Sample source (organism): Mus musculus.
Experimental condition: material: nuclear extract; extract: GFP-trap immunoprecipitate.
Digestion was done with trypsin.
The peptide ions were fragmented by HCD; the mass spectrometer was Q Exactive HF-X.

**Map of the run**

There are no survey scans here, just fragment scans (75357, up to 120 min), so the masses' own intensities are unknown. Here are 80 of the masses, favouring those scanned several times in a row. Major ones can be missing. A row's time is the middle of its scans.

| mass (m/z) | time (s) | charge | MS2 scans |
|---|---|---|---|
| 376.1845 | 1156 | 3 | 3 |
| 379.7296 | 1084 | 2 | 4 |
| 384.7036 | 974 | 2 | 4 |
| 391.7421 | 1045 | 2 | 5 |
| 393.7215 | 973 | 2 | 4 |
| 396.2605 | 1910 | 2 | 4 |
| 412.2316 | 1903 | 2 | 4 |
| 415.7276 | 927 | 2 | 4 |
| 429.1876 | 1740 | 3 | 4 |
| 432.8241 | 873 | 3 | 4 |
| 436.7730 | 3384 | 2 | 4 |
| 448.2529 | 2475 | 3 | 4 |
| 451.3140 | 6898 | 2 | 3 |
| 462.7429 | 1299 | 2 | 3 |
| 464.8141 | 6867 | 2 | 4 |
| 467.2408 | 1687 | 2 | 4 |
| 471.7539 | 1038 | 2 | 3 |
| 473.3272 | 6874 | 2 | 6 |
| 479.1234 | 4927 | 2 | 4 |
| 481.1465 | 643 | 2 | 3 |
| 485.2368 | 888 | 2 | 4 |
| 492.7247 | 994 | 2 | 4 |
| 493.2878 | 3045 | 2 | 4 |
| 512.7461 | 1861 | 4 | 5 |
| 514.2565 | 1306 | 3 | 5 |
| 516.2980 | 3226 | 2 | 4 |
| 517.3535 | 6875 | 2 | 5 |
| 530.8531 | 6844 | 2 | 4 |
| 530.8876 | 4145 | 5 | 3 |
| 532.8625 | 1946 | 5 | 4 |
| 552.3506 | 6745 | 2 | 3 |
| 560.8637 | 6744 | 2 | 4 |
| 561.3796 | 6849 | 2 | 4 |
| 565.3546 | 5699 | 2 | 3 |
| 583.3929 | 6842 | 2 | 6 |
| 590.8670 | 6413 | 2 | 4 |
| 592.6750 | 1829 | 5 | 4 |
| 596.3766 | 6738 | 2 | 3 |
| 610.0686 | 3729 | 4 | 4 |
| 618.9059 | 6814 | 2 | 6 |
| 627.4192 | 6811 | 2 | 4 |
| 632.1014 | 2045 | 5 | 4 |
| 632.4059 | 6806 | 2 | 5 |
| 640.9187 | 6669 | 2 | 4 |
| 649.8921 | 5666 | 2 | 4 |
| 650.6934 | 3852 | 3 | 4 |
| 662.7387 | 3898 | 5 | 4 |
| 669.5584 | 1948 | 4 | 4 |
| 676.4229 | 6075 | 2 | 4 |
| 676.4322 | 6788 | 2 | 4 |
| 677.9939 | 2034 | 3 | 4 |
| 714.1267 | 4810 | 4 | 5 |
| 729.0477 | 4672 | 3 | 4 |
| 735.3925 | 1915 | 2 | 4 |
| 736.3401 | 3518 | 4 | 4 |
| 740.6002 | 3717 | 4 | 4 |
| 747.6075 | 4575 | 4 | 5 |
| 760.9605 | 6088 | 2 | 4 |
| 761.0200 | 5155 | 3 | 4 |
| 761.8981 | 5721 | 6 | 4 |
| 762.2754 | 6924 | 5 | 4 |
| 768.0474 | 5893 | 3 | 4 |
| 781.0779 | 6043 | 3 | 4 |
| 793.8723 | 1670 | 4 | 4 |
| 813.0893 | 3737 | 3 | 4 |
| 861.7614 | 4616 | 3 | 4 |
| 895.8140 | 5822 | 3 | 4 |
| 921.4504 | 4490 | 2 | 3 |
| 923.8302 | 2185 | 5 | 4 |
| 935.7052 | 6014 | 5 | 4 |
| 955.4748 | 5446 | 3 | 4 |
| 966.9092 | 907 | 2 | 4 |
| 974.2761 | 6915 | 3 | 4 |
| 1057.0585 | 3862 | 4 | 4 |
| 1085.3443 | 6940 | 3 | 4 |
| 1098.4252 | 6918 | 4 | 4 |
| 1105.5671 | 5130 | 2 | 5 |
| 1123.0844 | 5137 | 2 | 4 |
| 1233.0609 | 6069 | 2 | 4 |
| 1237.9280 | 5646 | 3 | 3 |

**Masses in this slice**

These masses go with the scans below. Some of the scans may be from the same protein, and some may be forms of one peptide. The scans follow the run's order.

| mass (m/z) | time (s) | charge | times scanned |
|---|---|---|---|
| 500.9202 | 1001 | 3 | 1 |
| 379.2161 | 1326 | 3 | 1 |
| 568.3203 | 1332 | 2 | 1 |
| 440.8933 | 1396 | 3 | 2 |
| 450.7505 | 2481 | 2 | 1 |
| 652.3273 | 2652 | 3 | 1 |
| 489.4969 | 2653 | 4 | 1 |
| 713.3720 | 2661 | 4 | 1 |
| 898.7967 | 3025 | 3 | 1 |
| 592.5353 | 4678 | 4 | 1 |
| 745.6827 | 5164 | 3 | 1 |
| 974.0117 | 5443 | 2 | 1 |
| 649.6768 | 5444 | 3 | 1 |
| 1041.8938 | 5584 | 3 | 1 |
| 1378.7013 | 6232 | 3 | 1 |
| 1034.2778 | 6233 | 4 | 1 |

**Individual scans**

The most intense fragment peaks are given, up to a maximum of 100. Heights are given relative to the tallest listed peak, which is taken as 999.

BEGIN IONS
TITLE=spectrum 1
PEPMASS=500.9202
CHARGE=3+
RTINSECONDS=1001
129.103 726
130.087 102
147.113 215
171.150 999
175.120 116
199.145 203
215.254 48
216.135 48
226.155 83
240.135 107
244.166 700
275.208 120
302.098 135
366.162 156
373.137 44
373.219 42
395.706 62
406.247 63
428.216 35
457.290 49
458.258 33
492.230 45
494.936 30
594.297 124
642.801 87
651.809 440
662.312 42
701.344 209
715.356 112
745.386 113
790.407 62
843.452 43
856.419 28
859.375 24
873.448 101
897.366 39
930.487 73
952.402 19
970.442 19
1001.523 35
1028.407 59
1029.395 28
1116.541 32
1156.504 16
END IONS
Best hit: VVDADASKGDHMKK
Match probability: 99%
Labelled peaks:
mz,ion
129.103,y1-H2O
130.087,y1-NH3
147.113,y1
171.150,a2
199.145,b2
216.135,int SK
275.208,y2
302.098,int DAD
373.137,int DADA
406.247,y3
594.297,y11++
642.801,y12-H2O++
651.809,y12++
701.344,y13++
715.356,y6
843.452,y7
930.487,y8
1001.523,y9
1116.541,y10

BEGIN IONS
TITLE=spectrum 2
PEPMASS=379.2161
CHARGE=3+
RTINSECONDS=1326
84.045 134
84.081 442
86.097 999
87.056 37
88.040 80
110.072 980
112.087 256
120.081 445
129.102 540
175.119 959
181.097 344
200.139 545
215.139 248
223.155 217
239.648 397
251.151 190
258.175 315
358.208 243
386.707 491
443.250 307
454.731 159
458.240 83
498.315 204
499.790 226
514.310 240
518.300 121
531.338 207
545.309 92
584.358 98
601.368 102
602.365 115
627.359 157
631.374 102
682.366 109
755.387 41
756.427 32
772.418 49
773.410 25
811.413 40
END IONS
Best hit: HLIPQESRR
Match probability: 99%
Labelled peaks:
mz,ion
84.045,immonium E-H2O
86.097,immonium L/I
110.072,immonium H
112.087,immonium R-NH3
175.119,y1
223.155,a2
251.151,b2
386.707,y6++
443.250,y7++
499.790,y8++
755.387,y6-NH3

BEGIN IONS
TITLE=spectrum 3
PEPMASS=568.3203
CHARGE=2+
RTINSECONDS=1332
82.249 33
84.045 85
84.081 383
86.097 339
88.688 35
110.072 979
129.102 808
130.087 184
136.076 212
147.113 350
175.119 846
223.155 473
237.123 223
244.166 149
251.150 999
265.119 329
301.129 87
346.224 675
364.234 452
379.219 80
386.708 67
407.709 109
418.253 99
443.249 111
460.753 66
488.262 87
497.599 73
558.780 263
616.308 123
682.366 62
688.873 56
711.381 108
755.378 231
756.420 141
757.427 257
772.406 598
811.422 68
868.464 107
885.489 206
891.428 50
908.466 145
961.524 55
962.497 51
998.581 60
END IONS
The same neutral mass as scan 2, at another charge and at about the same time. The peaks in common include that scan's b2, y1, y6++ and y7++.
Best hit: HLIPQESRR
Match probability: 99%
Labelled peaks:
mz,ion
84.045,immonium E-H2O
86.097,immonium L/I
110.072,immonium H
175.119,y1
223.155,a2
251.150,b2
346.224,b3-H2O
364.234,b3
386.708,y6++
418.253,y3
443.249,y7++
755.378,y6-NH3
772.406,y6
868.464,y7-NH3
885.489,y7
961.524,b8
998.581,y8

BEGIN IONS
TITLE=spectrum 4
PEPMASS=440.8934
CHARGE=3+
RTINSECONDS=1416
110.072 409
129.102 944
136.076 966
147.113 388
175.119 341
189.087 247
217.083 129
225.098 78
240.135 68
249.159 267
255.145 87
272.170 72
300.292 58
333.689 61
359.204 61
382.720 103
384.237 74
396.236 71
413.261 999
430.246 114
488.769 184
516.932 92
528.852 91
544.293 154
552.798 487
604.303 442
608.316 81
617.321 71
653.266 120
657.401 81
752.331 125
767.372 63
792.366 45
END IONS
Best hit: SEQYRQVASPR
Match probability: 99%
Labelled peaks:
mz,ion
136.076,immonium Y
175.119,y1
189.087,a2
217.083,b2
255.145,y2-NH3
272.170,y2
359.204,y3
384.237,int RQV
430.246,y4
488.769,y8++
544.293,y9-NH3++
552.798,y9++
608.316,y10-H2O++
617.321,y10++
792.366,b6

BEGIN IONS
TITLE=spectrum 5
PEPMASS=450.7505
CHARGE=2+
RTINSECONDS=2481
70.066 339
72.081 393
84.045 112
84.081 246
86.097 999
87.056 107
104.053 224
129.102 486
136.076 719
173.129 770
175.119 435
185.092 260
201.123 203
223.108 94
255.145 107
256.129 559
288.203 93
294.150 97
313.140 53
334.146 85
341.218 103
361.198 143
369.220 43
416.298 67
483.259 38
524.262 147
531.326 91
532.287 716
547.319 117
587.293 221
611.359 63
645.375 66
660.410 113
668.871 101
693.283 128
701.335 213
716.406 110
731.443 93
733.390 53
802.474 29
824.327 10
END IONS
Best hit: SPAIPYPR
Match probability: 98%
Labelled peaks:
mz,ion
70.066,immonium P
86.097,immonium L/I
136.076,immonium Y
175.119,y1
185.092,b2
255.145,y2-NH3
256.129,b3
532.287,y4
645.375,y5
716.406,y6

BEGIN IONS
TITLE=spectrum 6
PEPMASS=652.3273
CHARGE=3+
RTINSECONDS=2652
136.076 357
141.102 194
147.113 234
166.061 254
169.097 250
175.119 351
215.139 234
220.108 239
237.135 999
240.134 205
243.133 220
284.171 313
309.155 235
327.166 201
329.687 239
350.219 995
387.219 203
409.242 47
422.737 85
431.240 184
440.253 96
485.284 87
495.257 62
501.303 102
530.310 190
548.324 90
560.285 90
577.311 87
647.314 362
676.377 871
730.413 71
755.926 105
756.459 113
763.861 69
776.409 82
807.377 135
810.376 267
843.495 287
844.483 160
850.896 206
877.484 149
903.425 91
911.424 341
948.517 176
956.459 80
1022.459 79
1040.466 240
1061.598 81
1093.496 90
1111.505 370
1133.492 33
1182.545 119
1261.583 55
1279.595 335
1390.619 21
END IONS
Best hit: VHLPTQPAAETYSEFHK
Match probability: 99%
Labelled peaks:
mz,ion
136.076,immonium Y
141.102,int PA-CO
147.113,y1
169.097,int PA
237.135,b2
240.134,int PAA
284.171,y2
309.155,int PTQ-H2O
327.166,int PTQ
329.687,b6-H2O++
350.219,b3
387.219,b7++
422.737,b8++
431.240,y3
440.253,int LPTQ
495.257,int PTQPA
530.310,b5-H2O
548.324,b5
560.285,y4
647.314,y5
676.377,b6
810.376,y6
911.424,y7
1022.459,y8-H2O
1040.466,y8
1093.496,y9-H2O
1111.505,y9
1182.545,y10
1261.583,y11-H2O
1279.595,y11
1390.619,y12-NH3

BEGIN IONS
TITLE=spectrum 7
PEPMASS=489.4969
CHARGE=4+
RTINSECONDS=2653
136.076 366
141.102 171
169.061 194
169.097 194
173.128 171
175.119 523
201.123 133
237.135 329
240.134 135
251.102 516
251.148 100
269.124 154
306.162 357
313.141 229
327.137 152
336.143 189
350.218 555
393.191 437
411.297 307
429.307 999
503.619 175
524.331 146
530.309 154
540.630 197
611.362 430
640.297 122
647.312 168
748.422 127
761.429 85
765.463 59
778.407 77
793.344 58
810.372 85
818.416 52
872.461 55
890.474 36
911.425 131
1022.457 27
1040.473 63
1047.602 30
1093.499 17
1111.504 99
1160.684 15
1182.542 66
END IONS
Same neutral mass as scan 6, in a different charge state and at about the same time. Recurring here: that scan's b2, b3, y5, y6, y7, y8, y9 and y10.
Best hit: VHLPTQPAAETYSEFHK
Match probability: 99%
Labelled peaks:
mz,ion
136.076,immonium Y
237.135,b2
240.134,int PAA
350.218,b3
530.309,b5-H2O
640.297,y11++
647.312,y5
793.344,y6-NH3
810.372,y6
911.425,y7
1022.457,y8-H2O
1040.473,y8
1093.499,y9-H2O
1111.504,y9
1182.542,y10
Probably mixed in: EGGAEGGPHLSVLHSVLHR, charge 4, m/z 488.76; its peaks: y1 175.119, y4 524.331, y5 611.362, y6 748.422, y9 1047.602, y10 1160.684

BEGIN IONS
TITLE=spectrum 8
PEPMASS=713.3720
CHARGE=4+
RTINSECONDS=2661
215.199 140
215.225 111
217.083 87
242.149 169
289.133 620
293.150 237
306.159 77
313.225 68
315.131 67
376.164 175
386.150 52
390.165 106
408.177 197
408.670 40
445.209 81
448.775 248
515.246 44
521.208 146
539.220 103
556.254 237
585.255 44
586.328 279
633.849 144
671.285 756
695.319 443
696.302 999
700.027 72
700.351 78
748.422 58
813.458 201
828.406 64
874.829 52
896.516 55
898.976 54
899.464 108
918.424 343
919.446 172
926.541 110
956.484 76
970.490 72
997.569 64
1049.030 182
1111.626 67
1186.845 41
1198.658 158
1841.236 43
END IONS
Best hit: AGLVAENVGQDTEATKPSADPVIQQRR
Match probability: 90%
Labelled peaks:
mz,ion
242.149,b3
448.775,y7++
633.849,y11++
748.422,y13++
898.976,y16++
956.484,y17++
1049.030,y19++

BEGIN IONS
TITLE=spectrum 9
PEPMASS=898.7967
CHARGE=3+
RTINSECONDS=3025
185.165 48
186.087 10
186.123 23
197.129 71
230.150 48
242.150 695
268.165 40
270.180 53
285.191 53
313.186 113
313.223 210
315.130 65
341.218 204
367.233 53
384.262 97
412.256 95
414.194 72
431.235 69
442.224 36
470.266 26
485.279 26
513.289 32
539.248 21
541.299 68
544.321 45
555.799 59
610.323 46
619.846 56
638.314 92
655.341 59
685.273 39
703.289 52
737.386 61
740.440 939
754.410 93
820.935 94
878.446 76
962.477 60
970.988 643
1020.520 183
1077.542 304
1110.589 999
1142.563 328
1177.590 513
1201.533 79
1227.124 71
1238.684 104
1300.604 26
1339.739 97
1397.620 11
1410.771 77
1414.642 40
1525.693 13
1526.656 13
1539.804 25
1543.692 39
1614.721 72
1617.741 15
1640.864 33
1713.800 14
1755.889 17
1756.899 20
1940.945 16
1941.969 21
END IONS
Relative to scan 8, the neutral mass is about 156.09 Da lighter. Recurring here: that scan's b3. Shifted by that mass, divided by the ion's charge: scan 8's y11++ to 555.799 (y10++ here), y16++ to 820.935 (y15++ here), y17++ to 878.446 (y16++ here), y19++ to 970.988 (y18++ here).
Best hit: AGLVAENVGQDTEATKPSADPVIQQR
Match probability: 99%
Labelled peaks:
mz,ion
186.087,int GQ
197.129,int PV
230.150,int TK
242.150,b3
270.180,int GLV
313.186,int KPS
313.223,a4
315.130,int AEN
341.218,b4
384.262,a5
412.256,b5
431.235,y3
541.299,b6
544.321,y4
555.799,y10++
619.846,y11++
638.314,b7-NH3
655.341,b7
737.386,b8-NH3
740.440,y6
754.410,b8
820.935,y15++
878.446,y16++
962.477,y18-NH3++
970.988,y18++
1020.520,y19++
1077.542,y20++
1110.589,y10
1177.590,y22++
1227.124,y23++
1238.684,y11
1339.739,y12
1410.771,y13
1539.804,y14
1640.864,y15
1755.889,y16
1756.899,y16 isotope

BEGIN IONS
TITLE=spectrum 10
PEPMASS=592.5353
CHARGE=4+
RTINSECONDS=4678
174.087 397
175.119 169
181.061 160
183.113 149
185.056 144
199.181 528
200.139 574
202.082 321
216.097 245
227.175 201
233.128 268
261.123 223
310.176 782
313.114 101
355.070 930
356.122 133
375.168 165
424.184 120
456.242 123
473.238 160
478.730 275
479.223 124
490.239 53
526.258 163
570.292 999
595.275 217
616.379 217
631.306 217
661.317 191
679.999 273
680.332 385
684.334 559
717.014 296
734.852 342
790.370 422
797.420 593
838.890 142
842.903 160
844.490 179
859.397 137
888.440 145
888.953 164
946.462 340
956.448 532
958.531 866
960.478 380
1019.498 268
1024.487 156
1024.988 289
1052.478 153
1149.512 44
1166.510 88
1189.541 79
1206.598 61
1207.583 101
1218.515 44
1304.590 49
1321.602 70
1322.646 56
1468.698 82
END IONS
Best hit: NSQFDFLRFDHYLNPYYK
Match probability: 99%
Labelled peaks:
mz,ion
174.087,a2
185.056,b2-NH3
202.082,b2
310.176,y2
313.114,b3-NH3
375.168,int NPY
424.184,int PYY
473.238,y3
570.292,y4
679.999,y15+++
680.332,y10++
684.334,y5
797.420,y6
888.440,y13++
960.478,y7
1019.498,y15++

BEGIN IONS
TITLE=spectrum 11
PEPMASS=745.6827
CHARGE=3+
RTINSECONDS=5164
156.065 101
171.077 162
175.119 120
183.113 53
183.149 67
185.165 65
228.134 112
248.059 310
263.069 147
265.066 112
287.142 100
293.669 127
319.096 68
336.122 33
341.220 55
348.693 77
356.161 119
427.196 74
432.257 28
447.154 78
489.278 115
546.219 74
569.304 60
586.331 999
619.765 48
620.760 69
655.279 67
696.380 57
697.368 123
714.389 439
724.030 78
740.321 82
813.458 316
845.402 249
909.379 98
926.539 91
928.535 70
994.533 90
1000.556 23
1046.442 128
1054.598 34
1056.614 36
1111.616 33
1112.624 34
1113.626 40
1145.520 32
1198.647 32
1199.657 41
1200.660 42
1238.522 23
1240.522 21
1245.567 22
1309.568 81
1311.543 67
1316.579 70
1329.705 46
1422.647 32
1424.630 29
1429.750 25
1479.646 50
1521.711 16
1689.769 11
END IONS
Best hit: (ac)-MLSATPLYGNVHSWMNSER
Match probability: 90%
Labelled peaks:
mz,ion
175.119,y1
287.142,b2
356.161,b3-H2O
427.196,b4-H2O
740.321,y12++
845.402,y14++
909.379,y7
1046.442,y8
1145.520,y9
1316.579,y11
1479.646,y12
1689.769,y14

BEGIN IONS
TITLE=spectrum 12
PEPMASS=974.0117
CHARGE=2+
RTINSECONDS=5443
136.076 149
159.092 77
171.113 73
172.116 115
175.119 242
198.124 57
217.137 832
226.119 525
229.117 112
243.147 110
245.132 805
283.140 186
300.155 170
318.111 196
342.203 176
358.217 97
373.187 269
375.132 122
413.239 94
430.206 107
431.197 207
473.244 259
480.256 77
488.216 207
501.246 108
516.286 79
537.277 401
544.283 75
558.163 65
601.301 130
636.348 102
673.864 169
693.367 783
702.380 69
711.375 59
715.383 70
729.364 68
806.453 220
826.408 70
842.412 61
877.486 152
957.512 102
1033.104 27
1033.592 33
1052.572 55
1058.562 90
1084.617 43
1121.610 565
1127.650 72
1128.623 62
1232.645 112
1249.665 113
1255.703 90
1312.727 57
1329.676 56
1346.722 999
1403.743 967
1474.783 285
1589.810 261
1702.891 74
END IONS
Best hit: MLLDAGPQFPAIGVGSFAR
Match probability: 99%
Labelled peaks:
mz,ion
171.113,int IG
175.119,y1
198.124,int PQ-CO
217.137,a2
226.119,int PQ
229.117,int LD
245.132,b2
283.140,int GPQ
300.155,int LDA
342.203,int LLD
358.217,b3
373.187,int PQF
413.239,int LLDA
430.206,int GPQF
473.244,b4
480.256,y4
516.286,a5
537.277,y5
544.283,b5
601.301,b6
636.348,y6
673.864,y13++
693.367,y7
702.380,y14++
806.453,y8
826.408,b8
877.486,y9
957.512,y10-NH3
1121.610,y11
1232.645,y12-NH3
1249.665,y12
1346.722,y13
1403.743,y14
1474.783,y15
1589.810,y16
1702.891,y17

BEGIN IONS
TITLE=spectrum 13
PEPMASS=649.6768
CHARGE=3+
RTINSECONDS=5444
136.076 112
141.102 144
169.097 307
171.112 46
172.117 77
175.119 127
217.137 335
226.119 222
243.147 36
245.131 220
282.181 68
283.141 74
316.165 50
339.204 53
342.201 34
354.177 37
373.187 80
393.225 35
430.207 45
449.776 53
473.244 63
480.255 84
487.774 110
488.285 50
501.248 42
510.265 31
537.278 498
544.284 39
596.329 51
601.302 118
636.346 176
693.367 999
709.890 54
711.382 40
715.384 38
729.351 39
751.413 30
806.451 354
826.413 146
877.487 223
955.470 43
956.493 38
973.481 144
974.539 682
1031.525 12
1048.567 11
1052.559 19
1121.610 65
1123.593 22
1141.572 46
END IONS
The same neutral mass as scan 12, in a different charge state and at about the same time. Shared peaks include scan 12's y1, y4, y5, y6, y7, y8, y9 and y11.
Best hit: MLLDAGPQFPAIGVGSFAR
Match probability: 99%
Labelled peaks:
mz,ion
141.102,int PA-CO
169.097,int PA
171.112,int IG
175.119,y1
217.137,a2
226.119,int PQ
245.131,b2
282.181,int PAI
283.141,int GPQ
316.165,int FPA
339.204,int PAIG
342.201,int LLD
354.177,int AGPQ
373.187,int PQF
393.225,y3
430.207,int GPQF
473.244,b4
480.255,y4
487.774,y10++
537.278,y5
544.284,b5
601.302,b6
636.346,y6
693.367,y7
806.451,y8
826.413,b8
877.487,y9
955.470,b9-H2O
973.481,b9
974.539,y10
1121.610,y11
1141.572,b11

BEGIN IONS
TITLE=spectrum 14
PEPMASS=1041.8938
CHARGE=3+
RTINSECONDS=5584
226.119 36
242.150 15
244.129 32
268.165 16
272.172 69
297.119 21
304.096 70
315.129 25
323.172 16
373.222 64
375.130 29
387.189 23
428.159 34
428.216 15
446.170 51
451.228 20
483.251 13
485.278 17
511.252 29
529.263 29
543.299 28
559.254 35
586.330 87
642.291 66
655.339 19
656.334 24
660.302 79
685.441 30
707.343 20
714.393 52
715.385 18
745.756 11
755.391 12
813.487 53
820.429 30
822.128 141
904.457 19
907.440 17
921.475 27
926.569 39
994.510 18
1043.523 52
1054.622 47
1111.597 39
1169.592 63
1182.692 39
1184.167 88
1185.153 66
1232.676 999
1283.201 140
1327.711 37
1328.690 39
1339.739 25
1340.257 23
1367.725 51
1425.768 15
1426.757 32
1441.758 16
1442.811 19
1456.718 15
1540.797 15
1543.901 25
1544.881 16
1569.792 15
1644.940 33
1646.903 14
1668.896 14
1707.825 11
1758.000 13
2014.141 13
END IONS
Best hit: AAMGDLTPPQQQQLTTFLQQLQALKTPR
Match probability: 99%
Labelled peaks:
mz,ion
226.119,int PQ
242.150,int QL
272.172,y2
304.096,int MGD
323.172,int PPQ
373.222,y3
375.130,int AMGD
387.189,int GDLT
428.159,b5-H2O
446.170,b5
451.228,int PPQQ
559.254,b6
642.291,b7-H2O
660.302,b7
685.441,y6
707.343,int PPQQQQ
813.487,y7
926.569,y8
1054.622,y9
1182.692,y10
1184.167,y20++
1232.676,y21++
1283.201,y22++
1339.739,y23++
1367.725,b25-NH3++
1425.768,y25++
1426.757,b26++
1543.901,y13
1644.940,y14
1758.000,y15
2014.141,y17

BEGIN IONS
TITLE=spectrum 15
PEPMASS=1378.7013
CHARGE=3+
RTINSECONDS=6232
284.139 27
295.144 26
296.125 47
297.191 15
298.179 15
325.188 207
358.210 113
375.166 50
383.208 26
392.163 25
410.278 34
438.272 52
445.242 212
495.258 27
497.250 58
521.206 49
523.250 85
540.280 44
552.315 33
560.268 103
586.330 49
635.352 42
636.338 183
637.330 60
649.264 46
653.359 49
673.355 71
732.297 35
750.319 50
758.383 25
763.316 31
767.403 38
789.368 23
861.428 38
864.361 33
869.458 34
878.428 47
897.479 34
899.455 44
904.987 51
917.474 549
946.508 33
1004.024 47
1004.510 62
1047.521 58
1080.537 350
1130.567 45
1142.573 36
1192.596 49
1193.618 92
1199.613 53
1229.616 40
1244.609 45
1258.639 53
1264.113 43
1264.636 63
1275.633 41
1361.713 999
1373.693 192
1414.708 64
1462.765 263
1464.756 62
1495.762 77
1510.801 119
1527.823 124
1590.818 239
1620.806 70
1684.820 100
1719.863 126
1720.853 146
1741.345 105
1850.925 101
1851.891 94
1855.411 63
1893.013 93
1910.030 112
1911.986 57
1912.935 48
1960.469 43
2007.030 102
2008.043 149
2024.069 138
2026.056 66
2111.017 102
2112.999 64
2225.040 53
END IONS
Best hit: QSPLNINGASYLRLPWVNPYMEGATPAIYPFLDSPNK
Match probability: 99%
Labelled peaks:
mz,ion
284.139,int PW
295.144,b3-H2O
296.125,b3-NH3
298.179,int SPL
325.188,int PLN
358.210,y3
375.166,int NPY
383.208,int PWV
392.163,int PYM
438.272,int PLNI
445.242,y4
497.250,int PWVN
521.206,int PYME
523.250,b5-NH3
540.280,b5
552.315,int PLNIN
560.268,y5
635.352,b6-H2O
636.338,b6-NH3
649.264,int PYMEGA
653.359,b6
673.355,y6
758.383,y14-H2O++
767.403,b7
878.428,b9-NH3
897.479,b16-NH3++
899.455,y8-H2O
917.474,y8
946.508,b17-H2O++
1004.024,b18-NH3++
1080.537,y9
1193.618,y10
1199.613,b21-NH3++
1258.639,b12
1264.113,b22-NH3++
1264.636,y11
1361.713,y12
1462.765,y13
1510.801,b14-NH3
1527.823,b14
1590.818,y15
1719.863,y16
1720.853,y16 isotope
1741.345,y31++
1850.925,y17
1893.013,b17-NH3
1910.030,b17
2007.030,b18-NH3
2008.043,b18-NH3 isotope
2024.069,b18
2111.017,y19
2225.040,y20

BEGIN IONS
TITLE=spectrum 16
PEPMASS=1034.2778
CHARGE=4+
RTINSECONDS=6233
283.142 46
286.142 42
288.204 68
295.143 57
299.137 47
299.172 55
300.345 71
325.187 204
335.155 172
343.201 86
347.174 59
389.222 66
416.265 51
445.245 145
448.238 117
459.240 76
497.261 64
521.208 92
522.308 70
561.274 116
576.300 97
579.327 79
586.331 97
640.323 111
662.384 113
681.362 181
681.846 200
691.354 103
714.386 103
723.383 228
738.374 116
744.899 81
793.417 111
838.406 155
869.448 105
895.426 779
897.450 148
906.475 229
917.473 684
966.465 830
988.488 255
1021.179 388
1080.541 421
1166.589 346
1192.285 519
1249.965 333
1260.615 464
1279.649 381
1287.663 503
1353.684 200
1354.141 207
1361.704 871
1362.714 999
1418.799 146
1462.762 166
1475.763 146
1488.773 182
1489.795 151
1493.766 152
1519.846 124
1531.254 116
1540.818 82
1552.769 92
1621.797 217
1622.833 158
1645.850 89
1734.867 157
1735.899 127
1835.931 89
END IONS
The same neutral mass as scan 15, at another charge and at about the same time. Shared peaks include scan 15's y4, y8, y9, y12 and y13.
Best hit: QSPLNINGASYLRLPWVNPYMEGATPAIYPFLDSPNK
Match probability: 60%
Labelled peaks:
mz,ion
295.143,b3-H2O
445.245,y4
459.240,y8++
681.362,y12++
917.473,y8
1080.541,y9
1361.704,y12
1362.714,y12 isotope
1462.762,y13

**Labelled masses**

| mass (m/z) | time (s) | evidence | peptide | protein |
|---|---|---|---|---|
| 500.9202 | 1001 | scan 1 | VVDADASKGDHMKK | Bcor |
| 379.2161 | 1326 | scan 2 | HLIPQESRR | Bcor |
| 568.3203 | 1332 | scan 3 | HLIPQESRR | Bcor |
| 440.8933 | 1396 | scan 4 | SEQYRQVASPR | Zic2 |
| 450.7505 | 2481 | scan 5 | SPAIPYPR | Bcor |
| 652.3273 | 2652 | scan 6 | VHLPTQPAAETYSEFHK | Bcor |
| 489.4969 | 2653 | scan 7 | VHLPTQPAAETYSEFHK | Bcor |
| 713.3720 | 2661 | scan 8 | AGLVAENVGQDTEATKPSADPVIQQRR | Bcor |
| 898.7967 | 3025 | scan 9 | AGLVAENVGQDTEATKPSADPVIQQR | Bcor |
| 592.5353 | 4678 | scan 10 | NSQFDFLRFDHYLNPYYK | Sfswap |
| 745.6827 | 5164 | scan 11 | (ac)-MLSATPLYGNVHSWMNSER | Bcor |
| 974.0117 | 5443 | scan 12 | MLLDAGPQFPAIGVGSFAR | Zic2 |
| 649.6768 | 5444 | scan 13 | MLLDAGPQFPAIGVGSFAR | Zic2 |
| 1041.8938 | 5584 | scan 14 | AAMGDLTPPQQQQLTTFLQQLQALKTPR | Gigyf1 |
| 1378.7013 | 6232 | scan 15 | QSPLNINGASYLRLPWVNPYMEGATPAIYPFLDSPNK | Bcor |
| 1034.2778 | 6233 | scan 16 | QSPLNINGASYLRLPWVNPYMEGATPAIYPFLDSPNK (uncertain) | Bcor, if the peptide is right |

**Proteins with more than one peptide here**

- Scans 1, 2, 3, 5, 6, 7, 8, 9, 11 and 15: 8 peptides of BCL-6 corepressor (Bcor, Q8CGN4). These scans cover residues 1-19, 176-212, 343-359, 447-460, 649-656, 825-851 and 1370-1378 of its 1759 residues. Scan 16 may belong here too.
- Scans 4, 12 and 13: 2 peptides of Zinc finger protein ZIC 2 (Zic2, Q62520). These scans cover residues 1-19 and 192-202 of its 530 residues.